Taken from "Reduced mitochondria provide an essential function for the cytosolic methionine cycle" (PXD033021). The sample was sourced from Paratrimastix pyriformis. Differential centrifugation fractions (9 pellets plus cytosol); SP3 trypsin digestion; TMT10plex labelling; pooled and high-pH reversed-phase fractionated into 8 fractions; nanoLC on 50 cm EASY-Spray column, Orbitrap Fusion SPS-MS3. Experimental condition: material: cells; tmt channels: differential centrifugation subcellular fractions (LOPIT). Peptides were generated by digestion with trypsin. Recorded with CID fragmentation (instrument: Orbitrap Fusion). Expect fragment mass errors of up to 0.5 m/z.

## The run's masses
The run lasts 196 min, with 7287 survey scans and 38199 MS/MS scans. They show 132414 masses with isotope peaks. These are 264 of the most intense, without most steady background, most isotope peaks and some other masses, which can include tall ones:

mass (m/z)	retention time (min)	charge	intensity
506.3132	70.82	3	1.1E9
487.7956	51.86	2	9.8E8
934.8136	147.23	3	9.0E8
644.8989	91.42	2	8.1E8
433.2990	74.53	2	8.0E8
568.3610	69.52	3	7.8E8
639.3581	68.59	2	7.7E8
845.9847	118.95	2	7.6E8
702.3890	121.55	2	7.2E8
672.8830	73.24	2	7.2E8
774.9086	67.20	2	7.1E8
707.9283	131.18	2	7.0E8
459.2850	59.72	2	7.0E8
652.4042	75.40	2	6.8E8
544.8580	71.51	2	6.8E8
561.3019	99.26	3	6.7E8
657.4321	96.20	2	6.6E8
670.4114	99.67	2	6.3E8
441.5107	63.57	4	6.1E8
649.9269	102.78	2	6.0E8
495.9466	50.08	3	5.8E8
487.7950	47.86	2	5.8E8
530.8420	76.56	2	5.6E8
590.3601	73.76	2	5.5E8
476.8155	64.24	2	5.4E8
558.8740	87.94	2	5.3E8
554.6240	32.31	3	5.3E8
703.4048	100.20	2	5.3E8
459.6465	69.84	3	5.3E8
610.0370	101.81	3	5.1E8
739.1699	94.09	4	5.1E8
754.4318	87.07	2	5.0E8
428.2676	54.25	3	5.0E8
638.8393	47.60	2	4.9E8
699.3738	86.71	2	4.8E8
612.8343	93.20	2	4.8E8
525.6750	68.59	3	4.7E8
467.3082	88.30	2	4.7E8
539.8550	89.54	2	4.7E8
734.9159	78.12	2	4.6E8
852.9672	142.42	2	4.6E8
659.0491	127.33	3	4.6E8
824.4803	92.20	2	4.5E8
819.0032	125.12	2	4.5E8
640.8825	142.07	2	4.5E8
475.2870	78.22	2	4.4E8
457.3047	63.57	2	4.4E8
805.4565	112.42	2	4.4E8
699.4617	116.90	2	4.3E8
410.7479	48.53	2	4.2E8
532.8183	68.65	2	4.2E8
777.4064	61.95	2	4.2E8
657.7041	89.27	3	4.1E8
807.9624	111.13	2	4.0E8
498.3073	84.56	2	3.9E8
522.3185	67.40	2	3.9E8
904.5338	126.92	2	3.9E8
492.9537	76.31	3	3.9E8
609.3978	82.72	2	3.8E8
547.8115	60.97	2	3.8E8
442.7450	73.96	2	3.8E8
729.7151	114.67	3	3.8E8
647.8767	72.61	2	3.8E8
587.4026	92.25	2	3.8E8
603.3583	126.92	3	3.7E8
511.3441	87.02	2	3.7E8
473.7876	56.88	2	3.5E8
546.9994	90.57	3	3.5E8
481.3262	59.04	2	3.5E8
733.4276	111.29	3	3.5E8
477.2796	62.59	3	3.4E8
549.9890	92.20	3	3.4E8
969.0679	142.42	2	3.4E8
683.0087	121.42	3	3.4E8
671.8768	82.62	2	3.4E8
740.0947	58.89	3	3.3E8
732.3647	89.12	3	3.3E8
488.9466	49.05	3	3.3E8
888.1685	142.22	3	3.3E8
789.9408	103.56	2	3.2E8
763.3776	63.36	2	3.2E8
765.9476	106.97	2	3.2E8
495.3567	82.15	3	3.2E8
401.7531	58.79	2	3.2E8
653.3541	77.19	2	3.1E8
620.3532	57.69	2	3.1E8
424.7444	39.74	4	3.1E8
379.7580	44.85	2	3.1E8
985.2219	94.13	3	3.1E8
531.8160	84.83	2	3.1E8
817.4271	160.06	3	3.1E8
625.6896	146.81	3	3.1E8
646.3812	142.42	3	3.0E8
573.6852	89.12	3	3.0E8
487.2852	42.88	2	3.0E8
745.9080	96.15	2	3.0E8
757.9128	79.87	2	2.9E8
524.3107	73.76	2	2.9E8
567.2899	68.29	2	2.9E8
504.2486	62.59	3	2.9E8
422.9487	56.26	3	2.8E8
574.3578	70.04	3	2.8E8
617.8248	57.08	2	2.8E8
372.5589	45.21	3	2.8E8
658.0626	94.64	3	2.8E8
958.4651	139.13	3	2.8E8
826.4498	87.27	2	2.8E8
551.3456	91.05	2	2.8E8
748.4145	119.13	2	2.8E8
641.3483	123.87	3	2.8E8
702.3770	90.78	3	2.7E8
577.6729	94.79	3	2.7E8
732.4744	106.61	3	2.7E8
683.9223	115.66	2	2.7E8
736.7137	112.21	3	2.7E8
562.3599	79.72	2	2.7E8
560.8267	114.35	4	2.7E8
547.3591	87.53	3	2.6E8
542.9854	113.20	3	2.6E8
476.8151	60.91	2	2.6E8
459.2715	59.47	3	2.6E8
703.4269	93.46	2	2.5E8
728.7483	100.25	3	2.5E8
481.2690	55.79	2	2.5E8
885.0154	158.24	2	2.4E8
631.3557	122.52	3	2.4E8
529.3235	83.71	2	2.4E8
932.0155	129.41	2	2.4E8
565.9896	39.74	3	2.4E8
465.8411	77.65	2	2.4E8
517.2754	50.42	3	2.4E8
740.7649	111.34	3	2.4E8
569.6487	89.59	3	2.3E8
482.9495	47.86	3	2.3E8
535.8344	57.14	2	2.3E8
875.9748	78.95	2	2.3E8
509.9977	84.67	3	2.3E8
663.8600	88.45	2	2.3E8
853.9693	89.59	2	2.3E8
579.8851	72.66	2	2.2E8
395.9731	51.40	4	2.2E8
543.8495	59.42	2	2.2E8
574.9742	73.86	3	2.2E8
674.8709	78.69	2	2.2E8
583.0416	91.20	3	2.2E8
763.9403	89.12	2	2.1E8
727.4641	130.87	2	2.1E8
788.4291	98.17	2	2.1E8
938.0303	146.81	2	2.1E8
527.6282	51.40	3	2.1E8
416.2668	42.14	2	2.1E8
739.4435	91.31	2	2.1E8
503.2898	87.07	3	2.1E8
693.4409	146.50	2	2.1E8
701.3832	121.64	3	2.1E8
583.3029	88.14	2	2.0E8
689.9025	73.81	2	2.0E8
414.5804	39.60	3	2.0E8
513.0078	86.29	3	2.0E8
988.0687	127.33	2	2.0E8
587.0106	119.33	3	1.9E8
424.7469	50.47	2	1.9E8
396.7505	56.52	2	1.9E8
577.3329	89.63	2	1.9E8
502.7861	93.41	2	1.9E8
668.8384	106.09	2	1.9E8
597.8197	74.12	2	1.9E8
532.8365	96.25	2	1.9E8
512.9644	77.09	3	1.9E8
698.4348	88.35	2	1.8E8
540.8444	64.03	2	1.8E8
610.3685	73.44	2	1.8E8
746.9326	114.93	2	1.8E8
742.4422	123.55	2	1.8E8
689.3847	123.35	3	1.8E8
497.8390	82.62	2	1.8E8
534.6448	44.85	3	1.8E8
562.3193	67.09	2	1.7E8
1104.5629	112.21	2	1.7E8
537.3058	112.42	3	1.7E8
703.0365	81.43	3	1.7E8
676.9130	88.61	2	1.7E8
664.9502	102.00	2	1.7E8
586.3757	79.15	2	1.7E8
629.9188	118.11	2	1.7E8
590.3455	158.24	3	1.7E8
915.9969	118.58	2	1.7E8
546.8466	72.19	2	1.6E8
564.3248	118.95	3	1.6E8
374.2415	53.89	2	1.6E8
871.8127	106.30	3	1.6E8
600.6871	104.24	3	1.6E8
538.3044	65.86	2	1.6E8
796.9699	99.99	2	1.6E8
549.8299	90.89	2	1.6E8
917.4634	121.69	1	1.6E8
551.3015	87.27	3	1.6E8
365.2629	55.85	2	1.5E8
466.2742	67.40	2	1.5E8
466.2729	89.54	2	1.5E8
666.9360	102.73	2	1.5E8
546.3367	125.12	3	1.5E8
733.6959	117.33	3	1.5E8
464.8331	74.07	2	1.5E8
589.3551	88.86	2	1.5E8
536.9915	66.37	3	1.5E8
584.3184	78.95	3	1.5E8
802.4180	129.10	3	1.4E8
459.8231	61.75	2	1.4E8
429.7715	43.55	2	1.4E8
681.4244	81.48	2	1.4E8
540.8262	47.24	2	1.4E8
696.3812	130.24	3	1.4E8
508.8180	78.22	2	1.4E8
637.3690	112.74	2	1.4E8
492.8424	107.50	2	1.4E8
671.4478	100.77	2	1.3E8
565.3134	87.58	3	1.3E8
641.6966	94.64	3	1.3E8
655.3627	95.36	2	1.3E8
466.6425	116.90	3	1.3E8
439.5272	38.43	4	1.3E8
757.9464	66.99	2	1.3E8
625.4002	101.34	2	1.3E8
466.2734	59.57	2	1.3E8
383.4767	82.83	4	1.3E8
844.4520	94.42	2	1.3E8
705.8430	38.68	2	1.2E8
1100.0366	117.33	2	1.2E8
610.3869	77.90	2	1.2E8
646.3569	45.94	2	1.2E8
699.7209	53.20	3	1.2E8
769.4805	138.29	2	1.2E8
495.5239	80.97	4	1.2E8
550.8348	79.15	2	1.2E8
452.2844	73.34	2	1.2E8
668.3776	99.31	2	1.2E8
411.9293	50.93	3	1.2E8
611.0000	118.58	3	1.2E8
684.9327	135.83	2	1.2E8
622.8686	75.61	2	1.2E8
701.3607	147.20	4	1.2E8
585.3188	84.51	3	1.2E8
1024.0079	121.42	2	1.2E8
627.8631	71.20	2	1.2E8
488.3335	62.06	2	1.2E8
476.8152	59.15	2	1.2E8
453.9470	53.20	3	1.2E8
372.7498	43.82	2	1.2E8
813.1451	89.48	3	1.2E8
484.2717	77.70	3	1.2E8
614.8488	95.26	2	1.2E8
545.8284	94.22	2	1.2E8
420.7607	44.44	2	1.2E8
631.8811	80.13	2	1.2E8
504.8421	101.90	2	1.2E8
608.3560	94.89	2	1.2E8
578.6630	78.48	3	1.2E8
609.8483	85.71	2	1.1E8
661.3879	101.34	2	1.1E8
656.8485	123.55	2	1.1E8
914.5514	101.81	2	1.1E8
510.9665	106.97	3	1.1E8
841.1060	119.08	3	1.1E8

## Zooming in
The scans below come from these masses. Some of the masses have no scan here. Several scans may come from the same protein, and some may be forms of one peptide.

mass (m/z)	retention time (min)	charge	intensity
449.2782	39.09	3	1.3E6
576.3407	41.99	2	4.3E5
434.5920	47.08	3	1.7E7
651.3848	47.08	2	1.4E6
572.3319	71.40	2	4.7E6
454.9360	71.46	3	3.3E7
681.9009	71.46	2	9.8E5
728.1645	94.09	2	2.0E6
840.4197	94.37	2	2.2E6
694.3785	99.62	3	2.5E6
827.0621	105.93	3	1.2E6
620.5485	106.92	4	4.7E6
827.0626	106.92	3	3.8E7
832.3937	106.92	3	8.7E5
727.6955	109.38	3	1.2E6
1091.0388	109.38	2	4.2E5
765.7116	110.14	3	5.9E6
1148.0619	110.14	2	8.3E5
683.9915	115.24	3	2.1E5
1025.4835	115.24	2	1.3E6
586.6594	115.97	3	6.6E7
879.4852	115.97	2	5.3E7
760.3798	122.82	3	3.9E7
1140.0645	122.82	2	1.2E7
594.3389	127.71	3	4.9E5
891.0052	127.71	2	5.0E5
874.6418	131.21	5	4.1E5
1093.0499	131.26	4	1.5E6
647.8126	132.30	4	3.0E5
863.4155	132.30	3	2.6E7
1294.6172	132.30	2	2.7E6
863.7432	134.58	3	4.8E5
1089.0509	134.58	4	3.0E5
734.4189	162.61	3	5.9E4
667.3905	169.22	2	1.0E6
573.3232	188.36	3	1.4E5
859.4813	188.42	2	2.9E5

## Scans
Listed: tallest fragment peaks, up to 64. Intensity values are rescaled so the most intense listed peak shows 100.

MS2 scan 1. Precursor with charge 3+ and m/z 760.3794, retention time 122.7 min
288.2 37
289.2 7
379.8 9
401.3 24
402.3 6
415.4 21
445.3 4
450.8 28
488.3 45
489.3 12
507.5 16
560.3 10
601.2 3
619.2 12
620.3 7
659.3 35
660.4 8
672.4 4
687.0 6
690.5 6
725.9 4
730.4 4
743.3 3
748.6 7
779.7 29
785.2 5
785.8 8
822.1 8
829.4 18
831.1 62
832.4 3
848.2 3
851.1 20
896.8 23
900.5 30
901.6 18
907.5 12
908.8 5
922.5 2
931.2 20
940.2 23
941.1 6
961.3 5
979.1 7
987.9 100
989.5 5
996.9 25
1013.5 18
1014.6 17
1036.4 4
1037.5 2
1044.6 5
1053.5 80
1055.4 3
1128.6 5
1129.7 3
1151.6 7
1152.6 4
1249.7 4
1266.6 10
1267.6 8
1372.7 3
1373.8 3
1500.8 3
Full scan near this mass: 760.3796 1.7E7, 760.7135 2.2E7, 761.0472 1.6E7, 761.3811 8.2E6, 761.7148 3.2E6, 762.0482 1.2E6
What each peak is:
288.2: y_2 +IR
401.3: y_3 +I
488.3: y_4 +S
619.2: y_5 +M
907.5: y_7 +QC(cam)
1036.4: y_8 +E
1151.6: y_9 +D
1266.6: y_10 +D
690.5: y_11^2+ +L
725.9: y_12^2+ +A
445.3: b_2 +(tmt)-NT
560.3: b_3 +D
659.3: b_4 +V
379.8: b_5^2+ +V
829.4: b_6 +A
415.4: b_6^2+
900.5: b_7 +A
450.8: b_7^2+
1013.5: b_8 +L
507.5: b_8^2+
1128.6: b_9 +D
1372.7: b_11 +DE
687.0: b_11^2+
1500.8: b_12 +Q
831.1: b_13^2+ +C(cam)
896.8: b_14^2+ +M
940.2: b_15^2+ +S
996.9: b_16^2+ +I
1053.5: b_17^2+ +I
730.4: a_5
402.3: y_3 iso1
489.3: y_4 iso1
660.4: b_4 iso1
901.6: b_7 iso1
1037.5: y_8 iso1
1129.7: b_9 iso1
1152.6: y_9 iso1
1267.6: y_10 iso1
1373.8: b_11 iso1
Candidates, best first:
* (tmt)-NTDVVAALDDEQC(cam)MSIIR | confident
From: Trehalase (PAPYR_6111, A0ABQ8UFV5)

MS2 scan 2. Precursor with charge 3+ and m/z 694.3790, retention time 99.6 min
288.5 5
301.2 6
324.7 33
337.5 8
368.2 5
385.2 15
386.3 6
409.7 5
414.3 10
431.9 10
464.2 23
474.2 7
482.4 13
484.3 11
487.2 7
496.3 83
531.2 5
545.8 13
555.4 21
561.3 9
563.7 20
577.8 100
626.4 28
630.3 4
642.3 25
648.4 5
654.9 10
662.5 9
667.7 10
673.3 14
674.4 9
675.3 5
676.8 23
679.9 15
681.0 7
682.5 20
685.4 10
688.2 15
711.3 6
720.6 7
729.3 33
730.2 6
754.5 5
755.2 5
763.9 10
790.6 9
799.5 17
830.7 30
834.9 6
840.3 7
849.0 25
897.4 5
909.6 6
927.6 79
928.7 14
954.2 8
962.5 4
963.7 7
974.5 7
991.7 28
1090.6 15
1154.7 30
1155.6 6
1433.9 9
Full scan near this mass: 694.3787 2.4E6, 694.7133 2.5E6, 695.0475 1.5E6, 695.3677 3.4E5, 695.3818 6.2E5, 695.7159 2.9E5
What each peak is:
385.2: y_3 +PLR
484.3: y_4 +V
555.4: y_5 +A
642.3: y_6 +S
729.3: y_7 +S
830.7: y_8 +T
927.6: y_9 +P
464.2: y_9^2+
1090.6: y_10 +Y
545.8: y_10^2+
1433.9: y_13 +LTE
648.4: b_3 +(tmt)-RFD
324.7: b_3^2+
431.9: b_5^2+ +LT
991.7: b_6 +E
496.3: b_6^2+
1154.7: b_7 +Y
577.8: b_7^2+
626.4: b_8^2+ +P
676.8: b_9^2+ +T
720.6: b_10^2+ +S
763.9: b_11^2+ +S
799.5: b_12^2+ +A
897.4: b_14^2+ +VP
954.2: b_15^2+ +L
909.6: y_9-H2O
630.3: b_3-H2O
974.5: b_6-NH3
790.6: b_12-H2O^2+
963.7: a_6
730.2: y_7 iso1
928.7: y_9 iso1
1155.6: b_7 iso1
Candidates, best first:
* (tmt)-RFDLTEYPTSSAVPLR | confident
From: Trehalase (PAPYR_6111, A0ABQ8UFV5)

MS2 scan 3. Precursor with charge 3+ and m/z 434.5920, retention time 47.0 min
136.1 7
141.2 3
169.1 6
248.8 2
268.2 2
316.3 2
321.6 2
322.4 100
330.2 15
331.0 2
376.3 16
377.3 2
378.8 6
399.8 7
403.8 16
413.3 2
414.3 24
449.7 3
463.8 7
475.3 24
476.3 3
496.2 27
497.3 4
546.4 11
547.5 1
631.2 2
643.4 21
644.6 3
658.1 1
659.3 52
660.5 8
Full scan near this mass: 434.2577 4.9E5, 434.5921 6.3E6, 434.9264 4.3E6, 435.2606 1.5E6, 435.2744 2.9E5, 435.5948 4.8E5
What each peak is:
376.3: y_1 +K(tmt)
475.3: y_2 +V
546.4: y_3 +A
643.4: y_4 +P
322.4: y_4^2+
403.8: y_5^2+ +Y
496.2: b_2 +(tmt)-EH
248.8: b_2^2+
659.3: b_3 +Y
330.2: b_3^2+
378.8: b_4^2+ +P
414.3: b_5^2+ +A
631.2: a_3
136.1: imm Y
377.3: y_1 iso1
476.3: y_2 iso1
497.3: b_2 iso1
547.5: y_3 iso1
644.6: y_4 iso1
660.5: b_3 iso1
Candidates, best first:
* (tmt)-EHYPAVK(tmt) | confident
From: Trehalase (PAPYR_6111, A0ABQ8UFV5)

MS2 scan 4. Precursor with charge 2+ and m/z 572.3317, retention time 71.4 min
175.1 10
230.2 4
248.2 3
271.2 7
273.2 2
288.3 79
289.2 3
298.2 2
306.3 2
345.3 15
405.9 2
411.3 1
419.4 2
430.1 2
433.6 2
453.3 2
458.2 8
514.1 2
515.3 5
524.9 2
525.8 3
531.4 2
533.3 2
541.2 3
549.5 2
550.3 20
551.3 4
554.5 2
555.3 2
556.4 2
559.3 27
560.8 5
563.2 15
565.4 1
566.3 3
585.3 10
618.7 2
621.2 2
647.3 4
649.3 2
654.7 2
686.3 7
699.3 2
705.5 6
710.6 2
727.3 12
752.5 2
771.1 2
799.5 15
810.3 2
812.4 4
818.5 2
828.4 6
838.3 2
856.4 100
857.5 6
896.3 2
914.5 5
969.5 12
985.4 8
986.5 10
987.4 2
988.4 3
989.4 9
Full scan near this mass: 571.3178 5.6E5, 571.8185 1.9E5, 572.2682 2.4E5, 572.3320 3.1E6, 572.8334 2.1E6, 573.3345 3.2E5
What each peak is:
175.1: y_1 +R
288.3: y_2 +I
585.3: y_5 +PAE
686.3: y_6 +T
799.5: y_7 +L
345.3: b_1 +(tmt)-D
458.2: b_2 +L
559.3: b_3 +T
727.3: b_5 +PA
856.4: b_6 +E
969.5: b_7 +I
271.2: y_2-NH3
541.2: b_3-H2O
430.1: a_2
699.3: a_5
828.4: a_6
563.2: precursor-H2O^2+
857.5: b_6 iso1
Candidates, best first:
* (tmt)-DLTPAEIR | probable
From: Trehalase (PAPYR_6111, A0ABQ8UFV5)

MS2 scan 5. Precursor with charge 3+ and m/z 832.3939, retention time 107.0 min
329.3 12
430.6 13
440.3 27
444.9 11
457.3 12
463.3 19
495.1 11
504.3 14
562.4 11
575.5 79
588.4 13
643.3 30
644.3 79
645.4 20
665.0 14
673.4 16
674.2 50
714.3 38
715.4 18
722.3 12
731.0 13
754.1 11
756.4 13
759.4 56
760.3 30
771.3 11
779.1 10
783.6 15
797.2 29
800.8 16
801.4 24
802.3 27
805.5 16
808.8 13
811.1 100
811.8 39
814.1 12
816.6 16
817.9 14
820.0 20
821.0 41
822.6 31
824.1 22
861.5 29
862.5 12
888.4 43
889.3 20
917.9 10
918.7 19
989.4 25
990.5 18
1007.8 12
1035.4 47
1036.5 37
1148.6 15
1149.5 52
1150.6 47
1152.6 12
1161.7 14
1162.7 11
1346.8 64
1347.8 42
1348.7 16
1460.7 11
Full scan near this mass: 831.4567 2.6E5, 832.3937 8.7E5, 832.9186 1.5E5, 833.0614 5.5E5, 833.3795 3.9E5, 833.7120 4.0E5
What each peak is:
440.3: y_4
644.3: y_6 +GF
759.4: y_7 +N(deam)
888.4: y_8 +E
444.9: y_8^2+
1035.4: y_9 +F
1148.6: y_10 +L
1346.8: y_12 +PT
754.1: y_13^2+ +C(cam)
817.9: y_14^2+ +Q
329.3: b_1 +(tmt)-V
457.3: b_3 +GA
643.3: b_5 +GE
714.3: b_6 +A
861.5: b_7 +M(ox)
989.4: b_8 +Q
1149.5: b_9 +C(cam)
1460.7: b_12 +PTL
731.0: b_12^2+
674.2: y_12^2+ or b_11^2+
645.4: y_6 iso1
715.4: b_6 iso1
760.3: y_7 iso1
862.5: b_7 iso1
889.3: y_8 iso1
990.5: b_8 iso1
1036.5: y_9 iso1
1150.6: b_9 iso1
1347.8: y_12 iso1
Candidates, best first:
* (tmt)-VGAGEAM(ox)QC(cam)PTLFEN(deam)GFGAHR | probable
From: Trehalase (PAPYR_6111, A0ABQ8UFV5)

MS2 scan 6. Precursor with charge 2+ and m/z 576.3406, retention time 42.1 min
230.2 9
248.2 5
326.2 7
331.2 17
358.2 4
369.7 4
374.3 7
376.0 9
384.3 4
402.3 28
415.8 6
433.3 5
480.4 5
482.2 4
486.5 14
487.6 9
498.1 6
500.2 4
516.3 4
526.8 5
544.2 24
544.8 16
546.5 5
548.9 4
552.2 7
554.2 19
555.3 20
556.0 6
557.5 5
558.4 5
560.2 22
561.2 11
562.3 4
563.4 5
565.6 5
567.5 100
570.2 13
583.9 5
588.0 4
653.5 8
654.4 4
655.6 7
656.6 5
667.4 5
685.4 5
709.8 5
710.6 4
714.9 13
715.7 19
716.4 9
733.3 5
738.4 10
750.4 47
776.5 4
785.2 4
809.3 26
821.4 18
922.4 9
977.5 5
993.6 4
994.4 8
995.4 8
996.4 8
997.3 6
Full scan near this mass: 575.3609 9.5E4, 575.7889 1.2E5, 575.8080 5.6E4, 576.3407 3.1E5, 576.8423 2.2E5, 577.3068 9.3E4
What each peak is:
653.5: y_7
750.4: y_8 +P
376.0: y_8^2+
821.4: y_9 +A
331.2: b_1 +(tmt)-T
402.3: b_2 +A
667.4: b_5 +PPA
738.4: b_6 +A
809.3: b_7 +A
977.5: b_9 +PA
326.2: y_3-NH3
733.3: y_8-NH3
384.3: b_2-H2O
374.3: a_2
567.5: precursor-H2O^2+
654.4: y_7 iso1
Candidates, best first:
* (tmt)-TAPPAAAPAR | confident
From: NSFL1 cofactor p47 (PAPYR_1054, A0ABQ8UTG2)

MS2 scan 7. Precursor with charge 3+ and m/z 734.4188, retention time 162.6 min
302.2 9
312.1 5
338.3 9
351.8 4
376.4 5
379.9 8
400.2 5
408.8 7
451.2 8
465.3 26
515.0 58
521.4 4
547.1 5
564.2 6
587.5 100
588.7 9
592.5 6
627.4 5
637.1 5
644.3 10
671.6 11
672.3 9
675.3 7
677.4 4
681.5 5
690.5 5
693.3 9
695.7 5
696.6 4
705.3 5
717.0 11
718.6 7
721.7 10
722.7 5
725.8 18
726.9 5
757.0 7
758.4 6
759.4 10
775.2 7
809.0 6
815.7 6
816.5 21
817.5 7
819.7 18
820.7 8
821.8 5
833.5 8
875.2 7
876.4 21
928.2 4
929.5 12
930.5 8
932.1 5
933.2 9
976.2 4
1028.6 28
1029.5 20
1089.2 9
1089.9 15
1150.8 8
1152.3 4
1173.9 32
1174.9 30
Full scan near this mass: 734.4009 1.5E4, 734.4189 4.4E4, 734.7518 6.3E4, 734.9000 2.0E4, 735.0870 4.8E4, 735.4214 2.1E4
What each peak is:
338.3: y_2 +YR
1173.9: y_10
587.5: y_10^2+
637.1: y_11^2+ +V
693.3: y_12^2+ +L
816.5: b_6
1028.6: b_8 +LV
515.0: b_8^2+
819.7: b_14^2+
876.4: b_15^2+ +I
929.5: b_7 or y_17^2+
817.5: b_6 iso1
1029.5: b_8 iso1
1174.9: y_10 iso1
Candidates, best first:
* (tmt)-DIATADLVPVDLNAILYR | probable
From: Trehalase (PAPYR_6111, A0ABQ8UFV5)

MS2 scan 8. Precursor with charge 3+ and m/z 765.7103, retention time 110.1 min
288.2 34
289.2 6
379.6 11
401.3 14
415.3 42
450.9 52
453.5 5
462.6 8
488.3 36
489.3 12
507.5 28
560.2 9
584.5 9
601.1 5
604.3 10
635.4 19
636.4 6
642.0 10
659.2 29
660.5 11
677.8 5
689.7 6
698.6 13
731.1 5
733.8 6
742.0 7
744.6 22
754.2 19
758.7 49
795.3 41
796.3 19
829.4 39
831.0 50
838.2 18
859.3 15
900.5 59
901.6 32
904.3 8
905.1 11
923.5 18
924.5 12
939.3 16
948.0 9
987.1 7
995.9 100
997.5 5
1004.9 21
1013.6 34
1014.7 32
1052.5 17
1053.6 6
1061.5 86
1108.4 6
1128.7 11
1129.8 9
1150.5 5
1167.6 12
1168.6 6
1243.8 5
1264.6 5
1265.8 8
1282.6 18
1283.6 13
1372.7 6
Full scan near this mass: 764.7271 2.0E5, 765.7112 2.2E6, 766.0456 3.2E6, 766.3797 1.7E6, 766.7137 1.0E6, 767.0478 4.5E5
Compared with scan 1, this peptide measures about 15.99 Da heavier. Shared peaks include that scan's b_8, b_8^2+, b_9, b_11, b_13^2+, y_2, y_3 and y_4. Shifted by that mass, divided by the ion's charge: that scan's b_14^2+ to 904.3, b_15^2+ to 948.0, b_16^2+ to 1004.9, y_5 to 635.4, y_7 to 923.5.
What each peak is:
288.2: y_2 +IR
401.3: y_3 +I
488.3: y_4 +S
635.4: y_5 +M(ox)
795.3: y_6 +C(cam)
923.5: y_7 +Q
1052.5: y_8 +E
1167.6: y_9 +D
584.5: y_9^2+
1282.6: y_10 +D
642.0: y_10^2+
698.6: y_11^2+ +L
733.8: y_12^2+ +A
560.2: b_3 +(tmt)-NTD
659.2: b_4 +V
829.4: b_6 +VA
900.5: b_7 +A
450.9: b_7^2+
1013.6: b_8 +L
507.5: b_8^2+
1128.7: b_9 +D
1243.8: b_10 +D
1372.7: b_11 +E
831.0: b_13^2+ +QC(cam)
904.3: b_14^2+ +M(ox)
948.0: b_15^2+ +S
1004.9: b_16^2+ +I
1150.5: y_9-NH3
1264.6: y_10-H2O
677.8: b_11-H2O^2+
742.0: b_12-H2O^2+
489.3: y_4 iso1
636.4: y_5 iso1
796.3: y_6 iso1
901.6: b_7 iso1
924.5: y_7 iso1
1053.6: y_8 iso1
1129.8: b_9 iso1
1168.6: y_9 iso1
1283.6: y_10 iso1
Candidates, best first:
* (tmt)-NTDVVAALDDEQC(cam)M(ox)SIIR | confident
From: Trehalase (PAPYR_6111, A0ABQ8UFV5)

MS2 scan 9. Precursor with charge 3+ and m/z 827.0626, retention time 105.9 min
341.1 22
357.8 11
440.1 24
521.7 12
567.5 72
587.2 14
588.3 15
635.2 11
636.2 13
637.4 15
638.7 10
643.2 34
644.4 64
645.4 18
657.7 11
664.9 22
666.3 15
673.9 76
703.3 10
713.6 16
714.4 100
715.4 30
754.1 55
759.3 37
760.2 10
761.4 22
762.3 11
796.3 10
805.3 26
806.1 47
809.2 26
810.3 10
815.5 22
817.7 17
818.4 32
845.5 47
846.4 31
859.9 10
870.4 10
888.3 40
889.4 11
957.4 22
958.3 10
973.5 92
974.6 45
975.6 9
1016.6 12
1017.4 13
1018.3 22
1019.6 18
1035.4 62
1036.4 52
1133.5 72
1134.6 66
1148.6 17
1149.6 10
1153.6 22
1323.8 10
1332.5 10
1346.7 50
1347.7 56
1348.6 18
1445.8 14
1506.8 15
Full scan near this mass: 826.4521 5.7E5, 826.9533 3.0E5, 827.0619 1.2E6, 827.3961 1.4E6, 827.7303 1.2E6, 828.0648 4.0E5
Relative to scan 5, this peptide measures about 15.99 Da lighter. The peaks in common include that scan's y_6, y_7, y_8, y_9, y_10, y_12, y_13^2+ and y_14^2+. Shifted by that mass: scan 5's b_7 to 845.5, b_8 to 973.5, b_9 to 1133.5.
What each peak is:
440.1: y_4
587.2: y_5 +F
644.4: y_6 +G
759.3: y_7 +N(deam)
888.3: y_8 +E
1035.4: y_9 +F
1148.6: y_10 +L
1346.7: y_12 +PT
673.9: y_12^2+
1506.8: y_13 +C(cam)
754.1: y_13^2+
817.7: y_14^2+ +Q
643.2: b_5
714.4: b_6 +A
845.5: b_7 +M
973.5: b_8 +Q
1133.5: b_9 +C(cam)
567.5: b_9^2+
666.3: b_11^2+ +PT
796.3: b_13^2+ +LF
870.4: y_8-H2O
1017.4: y_9-H2O
1018.3: y_9-NH3
664.9: y_12-H2O^2+
645.4: y_6 iso1
715.4: b_6 iso1
760.2: y_7 iso1
846.4: b_7 iso1
889.4: y_8 iso1
974.6: b_8 iso1
1149.6: y_10 iso1
Candidates, best first:
* (tmt)-VGAGEAMQC(cam)PTLFEN(deam)GFGAHR | probable
From: Trehalase (PAPYR_6111, A0ABQ8UFV5)

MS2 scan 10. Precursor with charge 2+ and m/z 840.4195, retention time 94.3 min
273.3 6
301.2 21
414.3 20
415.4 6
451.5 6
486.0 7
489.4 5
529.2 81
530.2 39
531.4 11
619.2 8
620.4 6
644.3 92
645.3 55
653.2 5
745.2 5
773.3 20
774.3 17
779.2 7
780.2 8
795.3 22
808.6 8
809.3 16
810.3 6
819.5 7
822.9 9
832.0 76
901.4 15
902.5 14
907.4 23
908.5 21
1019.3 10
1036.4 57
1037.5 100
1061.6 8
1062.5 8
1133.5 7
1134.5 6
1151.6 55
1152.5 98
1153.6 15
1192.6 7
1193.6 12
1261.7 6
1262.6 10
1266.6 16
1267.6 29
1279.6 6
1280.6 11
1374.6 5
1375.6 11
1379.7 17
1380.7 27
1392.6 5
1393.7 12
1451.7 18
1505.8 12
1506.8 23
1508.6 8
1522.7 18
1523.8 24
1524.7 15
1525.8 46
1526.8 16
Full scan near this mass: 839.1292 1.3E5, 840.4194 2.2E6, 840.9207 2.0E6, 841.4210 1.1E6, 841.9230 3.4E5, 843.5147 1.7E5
Against scan 1, the neutral mass is about 599.29 Da lighter. Recurring here: that scan's y_5, y_7, y_8, y_9 and y_10. Shifted by that mass: that scan's b_7 to 301.2 (b_1 here), b_8 to 414.3 (b_2 here), b_9 to 529.2 (b_3 here), b_11 to 773.3 (b_5 here), b_12 to 901.4 (b_6 here).
What each peak is:
619.2: y_5
779.2: y_6 +C(cam)
907.4: y_7 +Q
1036.4: y_8 +E
1151.6: y_9 +D
1266.6: y_10 +D
1379.7: y_11 +L
301.2: b_1 +(tmt)-A
414.3: b_2 +L
529.2: b_3 +D
644.3: b_4 +D
773.3: b_5 +E
901.4: b_6 +Q
1061.6: b_7 +C(cam)
1192.6: b_8 +M
1279.6: b_9 +S
1392.6: b_10 +I
1505.8: b_11 +I
1133.5: y_9-H2O
1261.7: b_9-H2O
1262.6: b_9-NH3
1374.6: b_10-H2O
1375.6: b_10-NH3
273.3: a_1
745.2: a_5
415.4: b_2 iso1
Candidates, best first:
* (tmt)-ALDDEQC(cam)MSIIR | confident
From: Trehalase (PAPYR_6111, A0ABQ8UFV5)

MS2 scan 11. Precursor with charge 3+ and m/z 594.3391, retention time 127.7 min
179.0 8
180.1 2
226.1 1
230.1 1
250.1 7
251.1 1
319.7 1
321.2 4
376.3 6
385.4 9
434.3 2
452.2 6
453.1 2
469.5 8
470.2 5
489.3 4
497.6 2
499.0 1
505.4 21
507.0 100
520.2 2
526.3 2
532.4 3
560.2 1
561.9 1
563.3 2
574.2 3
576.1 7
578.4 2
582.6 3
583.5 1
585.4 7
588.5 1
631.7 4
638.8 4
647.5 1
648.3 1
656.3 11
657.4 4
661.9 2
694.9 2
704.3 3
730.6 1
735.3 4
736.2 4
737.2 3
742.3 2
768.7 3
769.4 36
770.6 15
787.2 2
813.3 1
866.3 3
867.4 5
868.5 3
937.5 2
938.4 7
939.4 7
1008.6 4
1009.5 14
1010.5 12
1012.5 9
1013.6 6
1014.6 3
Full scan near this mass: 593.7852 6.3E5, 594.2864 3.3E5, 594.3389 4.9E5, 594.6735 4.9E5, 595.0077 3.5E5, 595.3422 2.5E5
What each peak is:
532.4: y_4
1012.5: y_9
507.0: y_9^2+
563.3: y_10^2+ +I
656.3: b_4
769.4: b_5 +I
385.4: y_7-H2O^2+ or b_5^2+
657.4: b_4 iso1
1013.6: y_9 iso1
Candidates, best first:
* (tmt)-DPTLIPQGVVDELR | confident
From: Trehalase (PAPYR_6111, A0ABQ8UFV5)

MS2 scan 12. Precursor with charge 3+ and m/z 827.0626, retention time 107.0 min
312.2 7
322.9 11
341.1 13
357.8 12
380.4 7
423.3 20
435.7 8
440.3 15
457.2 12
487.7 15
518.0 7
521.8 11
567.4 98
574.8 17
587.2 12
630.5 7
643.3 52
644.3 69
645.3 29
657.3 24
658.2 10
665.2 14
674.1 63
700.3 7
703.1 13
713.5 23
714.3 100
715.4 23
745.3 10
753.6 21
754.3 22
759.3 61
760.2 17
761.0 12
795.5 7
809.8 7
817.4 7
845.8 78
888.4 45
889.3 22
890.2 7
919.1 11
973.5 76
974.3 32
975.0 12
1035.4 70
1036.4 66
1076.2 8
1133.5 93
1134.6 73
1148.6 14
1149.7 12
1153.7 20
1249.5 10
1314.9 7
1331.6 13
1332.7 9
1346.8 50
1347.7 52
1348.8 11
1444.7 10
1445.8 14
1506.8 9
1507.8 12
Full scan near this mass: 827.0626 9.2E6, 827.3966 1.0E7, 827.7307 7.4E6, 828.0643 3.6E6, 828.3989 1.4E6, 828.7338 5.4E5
The same precursor as scan 9. Recurring here: scan 9's y_6, y_7, y_8, y_9, y_10, y_12, y_12^2+ and y_13^2+.
What each peak is:
312.2: y_2 +HR
440.3: y_4 +GA
587.2: y_5 +F
644.3: y_6 +G
322.9: y_6^2+
759.3: y_7 +N(deam)
380.4: y_7^2+
888.4: y_8 +E
1035.4: y_9 +F
1148.6: y_10 +L
574.8: y_10^2+
1249.5: y_11 +T
1346.8: y_12 +P
674.1: y_12^2+
754.3: y_13^2+ +C(cam)
919.1: y_16^2+ +AMQ
1076.2: y_20^2+
457.2: b_3 +(tmt)-VGA
643.3: b_5 +GE
714.3: b_6 +A
357.8: b_6^2+
973.5: b_8 +MQ
1133.5: b_9 +C(cam)
567.4: b_9^2+
1331.6: b_11 +PT
1444.7: b_12 +L
435.7: y_8-H2O^2+
657.3: b_11-H2O^2+
817.4: a_7
423.3: b_7^2+ or y_4-NH3
745.3: y_13-NH3^2+ or y_13-H2O^2+
645.3: y_6 iso1
715.4: b_6 iso1
760.2: y_7 iso1
889.3: y_8 iso1
974.3: b_8 iso1
1134.6: b_9 iso1
1149.7: y_10 iso1
1332.7: b_11 iso1
1347.7: y_12 iso1
Candidates, best first:
* (tmt)-VGAGEAMQC(cam)PTLFEN(deam)GFGAHR | probable
From: Trehalase (PAPYR_6111, A0ABQ8UFV5)

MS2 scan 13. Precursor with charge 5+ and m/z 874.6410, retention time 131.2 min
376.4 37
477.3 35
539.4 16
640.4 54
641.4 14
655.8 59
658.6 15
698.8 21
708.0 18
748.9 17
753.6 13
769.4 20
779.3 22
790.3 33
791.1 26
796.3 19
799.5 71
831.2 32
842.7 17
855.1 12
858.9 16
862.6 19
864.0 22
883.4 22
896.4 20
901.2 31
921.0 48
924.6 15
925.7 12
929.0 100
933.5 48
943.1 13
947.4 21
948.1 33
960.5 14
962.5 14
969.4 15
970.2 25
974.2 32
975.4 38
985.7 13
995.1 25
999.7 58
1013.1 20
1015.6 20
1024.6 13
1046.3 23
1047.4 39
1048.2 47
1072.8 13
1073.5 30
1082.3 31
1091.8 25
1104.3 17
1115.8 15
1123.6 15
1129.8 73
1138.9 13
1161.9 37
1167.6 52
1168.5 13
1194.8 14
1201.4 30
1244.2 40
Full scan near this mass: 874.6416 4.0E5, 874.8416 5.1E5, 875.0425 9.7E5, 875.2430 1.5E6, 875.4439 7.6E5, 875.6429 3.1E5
What each peak is:
376.4: y_1 +K(tmt)
477.3: y_2 +T
640.4: y_3 +Y
769.4: y_4 +E
943.1: y_13^2+
1082.3: y_15^2+ +DY
1138.9: y_16^2+ +I
1013.1: y_23^3+
842.7: b_5
748.9: b_11^2+
799.5: b_12^2+ +T
883.4: b_14^2+ +PA
947.4: b_15^2+ +Q
1047.4: b_17^2+ +AE
1104.3: b_18^2+ +I
1161.9: b_19^2+ +D
1091.8: b_26^3+
1167.6: b_28^3+ +IN
1244.2: b_30^3+ +TE
896.4: b_6-NH3
1024.6: b_7-H2O or y_14^2+
641.4: y_3 iso1
Candidates, best first:
* (tmt)-LQELEAEHGPYTPAQAEIDYQM(ox)YLVHINTEYTK(tmt) | confident
From: Trehalase (PAPYR_6111, A0ABQ8UFV5)

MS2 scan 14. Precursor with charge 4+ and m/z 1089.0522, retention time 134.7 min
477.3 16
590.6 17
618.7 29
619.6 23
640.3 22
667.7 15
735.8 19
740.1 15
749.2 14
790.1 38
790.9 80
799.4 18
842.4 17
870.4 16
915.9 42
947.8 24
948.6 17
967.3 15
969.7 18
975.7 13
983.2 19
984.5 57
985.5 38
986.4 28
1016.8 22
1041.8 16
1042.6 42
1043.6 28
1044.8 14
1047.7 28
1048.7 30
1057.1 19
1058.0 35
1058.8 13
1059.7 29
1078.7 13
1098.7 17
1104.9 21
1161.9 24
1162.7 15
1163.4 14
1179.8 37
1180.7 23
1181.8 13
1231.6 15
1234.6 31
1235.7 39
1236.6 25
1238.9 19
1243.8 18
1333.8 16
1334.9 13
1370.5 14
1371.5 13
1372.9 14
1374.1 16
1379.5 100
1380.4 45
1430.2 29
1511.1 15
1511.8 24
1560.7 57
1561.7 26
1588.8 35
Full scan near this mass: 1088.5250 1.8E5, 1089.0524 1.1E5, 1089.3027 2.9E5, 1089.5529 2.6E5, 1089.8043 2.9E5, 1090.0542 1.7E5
Against scan 13, the neutral mass is about 15.99 Da lighter. The peaks in common include that scan's b_5, b_12^2+, b_17^2+, y_2 and y_3. Moved by the same mass, divided by the ion's charge: scan 13's b_30^3+ to 1238.9.
What each peak is:
477.3: y_2 +TK(tmt)
640.3: y_3 +Y
870.4: y_5 +TE
984.5: y_6 +N
1234.6: y_8 +HI
1104.9: y_26^3+
842.4: b_5
1042.6: b_7 +AE
1179.8: b_8 +H
618.7: b_9^2+ +G
799.4: b_12^2+ +PYT
983.2: b_16^2+
1047.7: b_17^2+ +E
1372.9: b_22^2+
1560.7: b_25^2+ +YLV
1238.9: b_30^3+
1161.9: b_19^2+ or b_28^3+
1333.8: y_9 or b_10
1511.1: y_23^2+ or b_24^2+
985.5: y_6 iso1
1043.6: b_7 iso1
1180.7: b_8 iso1
Candidates, best first:
* (tmt)-LQELEAEHGPYTPAQAEIDYQMYLVHINTEYTK(tmt) | confident
From: Trehalase (PAPYR_6111, A0ABQ8UFV5)

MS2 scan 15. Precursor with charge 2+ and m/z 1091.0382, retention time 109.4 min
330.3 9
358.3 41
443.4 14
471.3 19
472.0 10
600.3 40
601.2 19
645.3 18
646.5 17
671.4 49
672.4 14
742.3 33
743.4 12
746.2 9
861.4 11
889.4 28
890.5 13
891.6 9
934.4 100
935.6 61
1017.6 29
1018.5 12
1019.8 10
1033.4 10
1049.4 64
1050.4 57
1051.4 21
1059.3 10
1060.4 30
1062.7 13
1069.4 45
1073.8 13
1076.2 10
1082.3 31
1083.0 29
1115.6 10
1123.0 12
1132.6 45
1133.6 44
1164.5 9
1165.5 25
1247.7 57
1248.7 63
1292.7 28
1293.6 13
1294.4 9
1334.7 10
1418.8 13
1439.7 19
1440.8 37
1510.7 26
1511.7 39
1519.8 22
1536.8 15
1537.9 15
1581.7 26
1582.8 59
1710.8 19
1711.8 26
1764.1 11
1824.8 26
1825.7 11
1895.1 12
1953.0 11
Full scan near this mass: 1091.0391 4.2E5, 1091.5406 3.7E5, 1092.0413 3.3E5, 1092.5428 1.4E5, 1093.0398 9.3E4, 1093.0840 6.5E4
What each peak is:
645.3: y_5
746.2: y_6 +T
934.4: y_8 +ST
1049.4: y_9 +D
1164.5: y_10 +D
1292.7: y_11 +Q
1439.7: y_12 +F
1510.7: y_13 +A
1581.7: y_14 +A
1710.8: y_15 +E
358.3: b_1 +(tmt)-Q
471.3: b_2 +I
600.3: b_3 +E
671.4: b_4 +A
742.3: b_5 +A
889.4: b_6 +F
1017.6: b_7 +Q
1132.6: b_8 +D
1247.7: b_9 +D
1334.7: b_10 +S
1536.8: b_12 +TT
1115.6: b_8-NH3
1418.8: b_11-NH3
1519.8: b_12-NH3
330.3: a_1
443.4: a_2
861.4: a_6
1082.3: precursor-H2O^2+
601.2: b_3 iso1
672.4: b_4 iso1
743.4: b_5 iso1
890.5: b_6 iso1
935.6: y_8 iso1
1018.5: b_7 iso1
1293.6: y_11 iso1
1537.9: b_12 iso1
Candidates, best first:
* (tmt)-QIEAAFQDDSTTPEMLR | confident
From: Transcription elongation factor (PAPYR_3573, A0ABQ8ULX8)

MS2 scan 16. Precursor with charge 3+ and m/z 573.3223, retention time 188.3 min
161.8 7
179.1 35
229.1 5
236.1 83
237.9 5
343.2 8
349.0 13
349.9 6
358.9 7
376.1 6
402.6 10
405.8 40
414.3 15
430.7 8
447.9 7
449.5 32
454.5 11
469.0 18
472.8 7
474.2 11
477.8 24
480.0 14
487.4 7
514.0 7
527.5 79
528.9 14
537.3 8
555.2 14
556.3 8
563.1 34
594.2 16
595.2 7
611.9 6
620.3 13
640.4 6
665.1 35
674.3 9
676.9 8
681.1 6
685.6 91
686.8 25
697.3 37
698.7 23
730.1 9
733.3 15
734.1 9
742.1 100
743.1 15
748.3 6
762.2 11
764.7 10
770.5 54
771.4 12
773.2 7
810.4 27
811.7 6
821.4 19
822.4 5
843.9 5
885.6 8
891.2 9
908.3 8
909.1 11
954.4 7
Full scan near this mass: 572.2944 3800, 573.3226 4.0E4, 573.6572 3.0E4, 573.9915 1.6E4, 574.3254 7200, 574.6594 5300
What each peak is:
179.1: y_1 +C(cam)
236.1: y_2 +G
349.0: y_3 +L
480.0: y_4 +M
594.2: y_5 +N
665.1: y_6 +A
821.4: y_8 +GV
908.3: y_9 +S
343.2: b_1 +(tmt)-L
414.3: b_2 +A
640.4: b_4 +LL
697.3: b_5 +G
810.4: b_6 +I
405.8: b_6^2+
449.5: b_7^2+ +S
954.4: b_8 +G
477.8: b_8^2+
563.1: b_10^2+ +VA
620.3: b_11^2+ +N
685.6: b_12^2+ +M
742.1: b_13^2+ +L
770.5: b_14^2+ +G
469.0: b_8-H2O^2+
527.5: b_9^2+ or b_3
595.2: y_5 iso1
822.4: y_8 iso1
Candidates, best first:
* (tmt)-LALLGISGVANMLGC(cam) | confident
From: Trehalase (PAPYR_6111, A0ABQ8UFV5)

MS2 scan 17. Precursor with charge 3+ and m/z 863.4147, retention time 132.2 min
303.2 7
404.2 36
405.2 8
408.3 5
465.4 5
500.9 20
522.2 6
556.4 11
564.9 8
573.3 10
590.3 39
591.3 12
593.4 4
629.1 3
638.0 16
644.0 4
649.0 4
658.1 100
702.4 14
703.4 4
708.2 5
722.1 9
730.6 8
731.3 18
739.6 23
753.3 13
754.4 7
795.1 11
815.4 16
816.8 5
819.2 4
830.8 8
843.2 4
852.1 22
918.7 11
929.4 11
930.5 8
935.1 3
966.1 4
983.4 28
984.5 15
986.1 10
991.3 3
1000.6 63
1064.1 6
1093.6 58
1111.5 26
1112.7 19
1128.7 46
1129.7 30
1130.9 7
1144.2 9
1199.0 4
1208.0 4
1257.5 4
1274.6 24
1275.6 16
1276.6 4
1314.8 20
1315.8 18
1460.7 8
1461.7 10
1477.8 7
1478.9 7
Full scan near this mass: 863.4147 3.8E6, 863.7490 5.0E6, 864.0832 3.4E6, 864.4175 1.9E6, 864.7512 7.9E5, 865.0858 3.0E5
What each peak is:
404.2: y_3 +TQR
590.3: y_4 +W
753.3: y_5 +Y
983.4: y_7 +DD
1111.5: y_8 +Q
556.4: y_8^2+
1274.6: y_9 +Y
638.0: y_9^2+
1460.7: y_10 +W
795.1: y_11^2+ +Q
830.8: y_12^2+ +A
573.3: b_3 +(tmt)-TLE
702.4: b_4 +E
815.4: b_5 +L
408.3: b_5^2+
929.4: b_6 +N
1000.6: b_7 +A
500.9: b_7^2+
1128.7: b_8 +Q
564.9: b_8^2+
1314.8: b_9 +W
658.1: b_9^2+
1477.8: b_10 +Y
739.6: b_10^2+
918.7: b_13^2+ +QDD
1257.5: y_9-NH3
935.1: y_14-H2O^2+
1064.1: y_16-H2O^2+
649.0: b_9-H2O^2+
852.1: b_12-H2O^2+
405.2: y_3 iso1
591.3: y_4 iso1
703.4: b_4 iso1
754.4: y_5 iso1
984.5: y_7 iso1
1112.7: y_8 iso1
1275.6: y_9 iso1
1315.8: b_9 iso1
1478.9: b_10 iso1
Candidates, best first:
* (tmt)-TLEELNAQWYQDDYWTQR | confident
From: Trehalase (PAPYR_6111, A0ABQ8UFV5)

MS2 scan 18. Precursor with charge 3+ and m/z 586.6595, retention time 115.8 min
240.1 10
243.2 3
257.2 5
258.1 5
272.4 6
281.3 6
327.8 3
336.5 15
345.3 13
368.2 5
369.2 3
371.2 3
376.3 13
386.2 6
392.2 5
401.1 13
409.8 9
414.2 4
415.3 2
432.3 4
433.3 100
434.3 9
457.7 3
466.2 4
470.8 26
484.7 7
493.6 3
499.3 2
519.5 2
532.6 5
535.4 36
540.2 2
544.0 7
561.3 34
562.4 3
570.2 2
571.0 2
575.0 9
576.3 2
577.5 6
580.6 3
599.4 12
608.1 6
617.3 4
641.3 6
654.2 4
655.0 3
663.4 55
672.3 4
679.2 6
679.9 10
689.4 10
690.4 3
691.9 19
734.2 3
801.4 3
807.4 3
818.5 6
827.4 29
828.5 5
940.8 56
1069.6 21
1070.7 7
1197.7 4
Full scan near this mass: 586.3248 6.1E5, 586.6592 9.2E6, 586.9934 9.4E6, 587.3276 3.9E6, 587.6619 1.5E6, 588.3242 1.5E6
What each peak is:
376.3: y_1 +K(tmt)
433.3: y_2 +G
561.3: y_3 +Q
281.3: y_3^2+
689.4: y_4 +Q
345.3: y_4^2+
818.5: y_5 +E
409.8: y_5^2+
466.2: y_6^2+ +I
540.2: b_2 +(tmt)-YF
641.3: b_3 +T
827.4: b_4 +W
470.8: b_5^2+ +I
1069.6: b_6 +E
535.4: b_6^2+
1197.7: b_7 +Q
599.4: b_7^2+
663.4: b_8^2+ +Q
691.9: b_9^2+ +G
801.4: y_5-NH3
434.3: y_2 iso1
562.4: y_3 iso1
690.4: y_4 iso1
828.5: b_4 iso1
1070.7: b_6 iso1
Candidates, best first:
* (tmt)-YFTWIEQQGK(tmt) | confident
From: Trehalase (PAPYR_6111, A0ABQ8UFV5)

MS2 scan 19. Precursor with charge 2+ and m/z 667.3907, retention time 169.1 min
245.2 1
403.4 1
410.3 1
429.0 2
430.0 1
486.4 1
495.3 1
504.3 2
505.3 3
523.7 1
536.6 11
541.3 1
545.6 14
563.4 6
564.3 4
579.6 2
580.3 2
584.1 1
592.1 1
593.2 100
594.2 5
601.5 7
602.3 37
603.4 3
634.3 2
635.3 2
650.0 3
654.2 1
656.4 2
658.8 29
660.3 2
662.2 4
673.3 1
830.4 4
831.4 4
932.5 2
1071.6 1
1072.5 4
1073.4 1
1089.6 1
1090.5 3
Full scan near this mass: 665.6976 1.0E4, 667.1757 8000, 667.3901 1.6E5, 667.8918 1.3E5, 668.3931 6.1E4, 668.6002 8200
What each peak is:
504.3: y_5
563.4: b_2 +(tmt)-WF
662.2: b_3 +V
830.4: b_5 +PA
634.3: a_3
Candidates, best first:
* (tmt)-WFVPATGTLL | confident
From: Trehalase (PAPYR_6111, A0ABQ8UFV5)

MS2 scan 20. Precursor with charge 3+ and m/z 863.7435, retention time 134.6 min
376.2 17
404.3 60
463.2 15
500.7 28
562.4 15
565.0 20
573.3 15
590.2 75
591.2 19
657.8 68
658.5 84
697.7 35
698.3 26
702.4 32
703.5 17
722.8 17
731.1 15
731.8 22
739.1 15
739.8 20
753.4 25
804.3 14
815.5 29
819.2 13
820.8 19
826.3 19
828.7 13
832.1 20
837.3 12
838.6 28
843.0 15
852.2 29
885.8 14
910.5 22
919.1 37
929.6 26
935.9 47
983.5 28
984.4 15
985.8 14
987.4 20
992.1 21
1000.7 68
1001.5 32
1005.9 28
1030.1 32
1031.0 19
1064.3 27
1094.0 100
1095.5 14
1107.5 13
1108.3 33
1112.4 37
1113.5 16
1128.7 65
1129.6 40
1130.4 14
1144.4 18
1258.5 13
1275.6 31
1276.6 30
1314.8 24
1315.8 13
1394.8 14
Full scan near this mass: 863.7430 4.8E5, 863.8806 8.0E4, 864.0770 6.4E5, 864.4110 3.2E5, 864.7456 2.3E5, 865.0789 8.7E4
Relative to scan 17, the neutral mass is about 0.99 Da heavier. Recurring here: that scan's b_9, b_9^2+, b_10^2+, b_13^2+, y_3, y_4, y_5 and y_7.
What each peak is:
404.3: y_3 +TQR
590.2: y_4 +W
753.4: y_5 +Y
983.5: y_7 +DD
1112.4: y_8 +Q(deam)
1275.6: y_9 +Y
702.4: b_4
815.5: b_5 +L
929.6: b_6 +N
1128.7: b_8 +AQ
1314.8: b_9 +W
657.8: b_9^2+
739.8: b_10^2+ +Y
804.3: b_11^2+ +Q(deam)
919.1: b_13^2+ +DD
1094.0: b_15^2+ +YW
1144.4: b_16^2+ +T
1095.5: y_8-NH3
573.3: b_3 or y_4-NH3
1000.7: b_14^2+ or b_7
591.2: y_4 iso1
703.5: b_4 iso1
984.4: y_7 iso1
1113.5: y_8 iso1
1129.6: b_8 iso1
1276.6: y_9 iso1
1315.8: b_9 iso1
Candidates, best first:
* (tmt)-TLEELNAQWYQ(deam)DDYWTQR | probable
From: Trehalase (PAPYR_6111, A0ABQ8UFV5)

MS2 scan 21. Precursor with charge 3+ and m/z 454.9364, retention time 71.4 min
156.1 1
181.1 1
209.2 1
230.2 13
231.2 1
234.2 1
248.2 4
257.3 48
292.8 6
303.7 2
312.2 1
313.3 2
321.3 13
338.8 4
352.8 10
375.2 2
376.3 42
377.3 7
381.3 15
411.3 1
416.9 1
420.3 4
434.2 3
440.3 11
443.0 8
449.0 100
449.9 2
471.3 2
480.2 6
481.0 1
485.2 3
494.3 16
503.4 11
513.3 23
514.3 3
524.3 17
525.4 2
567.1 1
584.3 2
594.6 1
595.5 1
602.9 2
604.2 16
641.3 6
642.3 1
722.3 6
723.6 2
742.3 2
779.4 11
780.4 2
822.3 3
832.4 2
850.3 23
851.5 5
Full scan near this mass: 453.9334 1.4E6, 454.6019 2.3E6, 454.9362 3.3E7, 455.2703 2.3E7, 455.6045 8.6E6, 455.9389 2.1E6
What each peak is:
376.3: y_1 +K(tmt)
513.3: y_2 +H
257.3: y_2^2+
584.3: y_3 +A
292.8: y_3^2+
641.3: y_4 +G
321.3: y_4^2+
420.3: y_6^2+ +PT
524.3: b_2 +(tmt)-FF
722.3: b_4 +PT
779.4: b_5 +G
850.3: b_6 +A
352.8: b_4-H2O^2+
381.3: b_5-H2O^2+
449.0: precursor-H2O^3+
514.3: y_2 iso1
525.4: b_2 iso1
642.3: y_4 iso1
780.4: b_5 iso1
851.5: b_6 iso1
Candidates, best first:
* (tmt)-FFPTGAHK(tmt) | confident
From: Trehalase (PAPYR_6111, A0ABQ8UFV5)

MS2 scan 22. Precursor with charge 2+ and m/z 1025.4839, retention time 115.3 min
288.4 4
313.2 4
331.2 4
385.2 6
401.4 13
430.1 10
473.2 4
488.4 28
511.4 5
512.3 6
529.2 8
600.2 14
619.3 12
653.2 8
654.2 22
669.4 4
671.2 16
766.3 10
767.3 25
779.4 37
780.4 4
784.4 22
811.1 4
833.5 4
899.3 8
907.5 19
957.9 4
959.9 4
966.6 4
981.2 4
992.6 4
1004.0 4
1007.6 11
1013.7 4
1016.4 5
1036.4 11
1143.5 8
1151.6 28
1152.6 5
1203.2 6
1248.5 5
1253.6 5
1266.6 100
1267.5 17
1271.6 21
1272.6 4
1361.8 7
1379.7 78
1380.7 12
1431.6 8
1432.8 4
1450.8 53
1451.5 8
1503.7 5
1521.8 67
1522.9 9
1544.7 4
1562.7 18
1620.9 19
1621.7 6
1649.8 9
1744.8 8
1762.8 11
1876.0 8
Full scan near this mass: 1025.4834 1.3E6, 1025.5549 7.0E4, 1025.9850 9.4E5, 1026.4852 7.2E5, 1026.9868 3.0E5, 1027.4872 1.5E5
Against scan 1, this peptide measures about 229.16 Da lighter. Recurring here: scan 1's y_2, y_3, y_4, y_5, y_7, y_8, y_9 and y_10. Shifted by that mass: scan 1's b_3 to 331.2, b_4 to 430.1, b_6 to 600.2, b_7 to 671.2, b_8 to 784.4.
What each peak is:
288.4: y_2 +IR
401.4: y_3 +I
488.4: y_4 +S
619.3: y_5 +M
779.4: y_6 +C(cam)
907.5: y_7 +Q
1036.4: y_8 +E
1151.6: y_9 +D
1266.6: y_10 +D
1379.7: y_11 +L
1450.8: y_12 +A
1521.8: y_13 +A
1620.9: y_14 +V
811.1: y_14^2+
331.2: b_3 +NTD
430.1: b_4 +V
529.2: b_5 +V
600.2: b_6 +A
671.2: b_7 +A
784.4: b_8 +L
899.3: b_9 +D
1143.5: b_11 +DE
1271.6: b_12 +Q
1431.6: b_13 +C(cam)
1562.7: b_14 +M
1649.8: b_15 +S
1762.8: b_16 +I
1876.0: b_17 +I
1248.5: y_10-H2O
1361.8: y_11-H2O
1503.7: y_13-H2O
313.2: b_3-H2O
511.4: b_5-H2O
512.3: b_5-NH3
653.2: b_7-H2O
654.2: b_7-NH3
766.3: b_8-H2O
767.3: b_8-NH3
1253.6: b_12-H2O
1544.7: b_14-H2O
1744.8: b_16-H2O
780.4: y_6 iso1
1152.6: y_9 iso1
1267.5: y_10 iso1
1272.6: b_12 iso1
1380.7: y_11 iso1
1522.9: y_13 iso1
Candidates, best first:
* NTDVVAALDDEQC(cam)MSIIR | confident
From: Trehalase (PAPYR_6111, A0ABQ8UFV5)

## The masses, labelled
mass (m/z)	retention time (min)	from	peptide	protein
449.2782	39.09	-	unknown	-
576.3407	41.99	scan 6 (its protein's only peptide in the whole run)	(tmt)-TAPPAAAPAR	NSFL1 cofactor p47 (A0ABQ8UTG2) (rests on one peptide)
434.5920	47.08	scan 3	(tmt)-EHYPAVK(tmt)	Trehalase (A0ABQ8UFV5)
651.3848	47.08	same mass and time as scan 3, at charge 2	(tmt)-EHYPAVK(tmt)	Trehalase (A0ABQ8UFV5)
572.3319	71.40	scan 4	(tmt)-DLTPAEIR	Trehalase (A0ABQ8UFV5)
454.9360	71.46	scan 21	(tmt)-FFPTGAHK(tmt)	Trehalase (A0ABQ8UFV5)
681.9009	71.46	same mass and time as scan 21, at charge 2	(tmt)-FFPTGAHK(tmt)	Trehalase (A0ABQ8UFV5)
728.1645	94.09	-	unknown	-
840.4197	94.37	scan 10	(tmt)-ALDDEQC(cam)MSIIR	Trehalase (A0ABQ8UFV5)
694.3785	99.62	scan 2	(tmt)-RFDLTEYPTSSAVPLR	Trehalase (A0ABQ8UFV5)
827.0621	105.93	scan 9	(tmt)-VGAGEAMQC(cam)PTLFEN(deam)GFGAHR	Trehalase (A0ABQ8UFV5)
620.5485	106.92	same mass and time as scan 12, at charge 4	(tmt)-VGAGEAMQC(cam)PTLFEN(deam)GFGAHR	Trehalase (A0ABQ8UFV5)
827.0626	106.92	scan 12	(tmt)-VGAGEAMQC(cam)PTLFEN(deam)GFGAHR	Trehalase (A0ABQ8UFV5)
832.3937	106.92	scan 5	(tmt)-VGAGEAM(ox)QC(cam)PTLFEN(deam)GFGAHR	Trehalase (A0ABQ8UFV5)
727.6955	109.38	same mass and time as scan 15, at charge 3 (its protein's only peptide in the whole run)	(tmt)-QIEAAFQDDSTTPEMLR	Transcription elongation factor (A0ABQ8ULX8) (rests on one peptide)
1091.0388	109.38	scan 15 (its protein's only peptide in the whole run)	(tmt)-QIEAAFQDDSTTPEMLR	Transcription elongation factor (A0ABQ8ULX8) (rests on one peptide)
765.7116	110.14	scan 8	(tmt)-NTDVVAALDDEQC(cam)M(ox)SIIR	Trehalase (A0ABQ8UFV5)
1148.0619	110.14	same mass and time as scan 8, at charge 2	(tmt)-NTDVVAALDDEQC(cam)M(ox)SIIR	Trehalase (A0ABQ8UFV5)
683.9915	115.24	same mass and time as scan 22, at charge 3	NTDVVAALDDEQC(cam)MSIIR	Trehalase (A0ABQ8UFV5)
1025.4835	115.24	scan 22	NTDVVAALDDEQC(cam)MSIIR	Trehalase (A0ABQ8UFV5)
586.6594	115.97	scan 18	(tmt)-YFTWIEQQGK(tmt)	Trehalase (A0ABQ8UFV5)
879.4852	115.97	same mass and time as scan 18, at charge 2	(tmt)-YFTWIEQQGK(tmt)	Trehalase (A0ABQ8UFV5)
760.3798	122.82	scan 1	(tmt)-NTDVVAALDDEQC(cam)MSIIR	Trehalase (A0ABQ8UFV5)
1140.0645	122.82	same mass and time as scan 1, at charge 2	(tmt)-NTDVVAALDDEQC(cam)MSIIR	Trehalase (A0ABQ8UFV5)
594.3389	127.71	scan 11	(tmt)-DPTLIPQGVVDELR	Trehalase (A0ABQ8UFV5)
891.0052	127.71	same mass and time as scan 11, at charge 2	(tmt)-DPTLIPQGVVDELR	Trehalase (A0ABQ8UFV5)
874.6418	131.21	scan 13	(tmt)-LQELEAEHGPYTPAQAEIDYQM(ox)YLVHINTEYTK(tmt)	Trehalase (A0ABQ8UFV5)
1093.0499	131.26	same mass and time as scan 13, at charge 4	(tmt)-LQELEAEHGPYTPAQAEIDYQM(ox)YLVHINTEYTK(tmt)	Trehalase (A0ABQ8UFV5)
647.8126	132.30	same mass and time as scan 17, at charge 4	(tmt)-TLEELNAQWYQDDYWTQR	Trehalase (A0ABQ8UFV5)
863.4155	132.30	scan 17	(tmt)-TLEELNAQWYQDDYWTQR	Trehalase (A0ABQ8UFV5)
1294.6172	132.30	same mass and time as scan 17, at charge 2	(tmt)-TLEELNAQWYQDDYWTQR	Trehalase (A0ABQ8UFV5)
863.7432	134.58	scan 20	(tmt)-TLEELNAQWYQ(deam)DDYWTQR	Trehalase (A0ABQ8UFV5)
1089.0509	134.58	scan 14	(tmt)-LQELEAEHGPYTPAQAEIDYQMYLVHINTEYTK(tmt)	Trehalase (A0ABQ8UFV5)
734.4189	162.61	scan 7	(tmt)-DIATADLVPVDLNAILYR	Trehalase (A0ABQ8UFV5)
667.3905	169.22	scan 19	(tmt)-WFVPATGTLL	Trehalase (A0ABQ8UFV5)
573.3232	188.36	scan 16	(tmt)-LALLGISGVANMLGC(cam)	Trehalase (A0ABQ8UFV5)
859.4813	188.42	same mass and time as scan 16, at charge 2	(tmt)-LALLGISGVANMLGC(cam)	Trehalase (A0ABQ8UFV5)

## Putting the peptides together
- Scans 1, 2, 3, 4, 5, 7, 8, 9, 10, 11, 12, 13, 14, 16, 17, 18, 19, 20, 21 and 22: 14 peptides of Trehalase (PAPYR_6111, A0ABQ8UFV5). These scans cover residues 132-139, 193-208, 334-361, 607-620, 674-681, 837-864, 881-898, 922-936, 966-998 and 1013-1040 of its 1071 residues.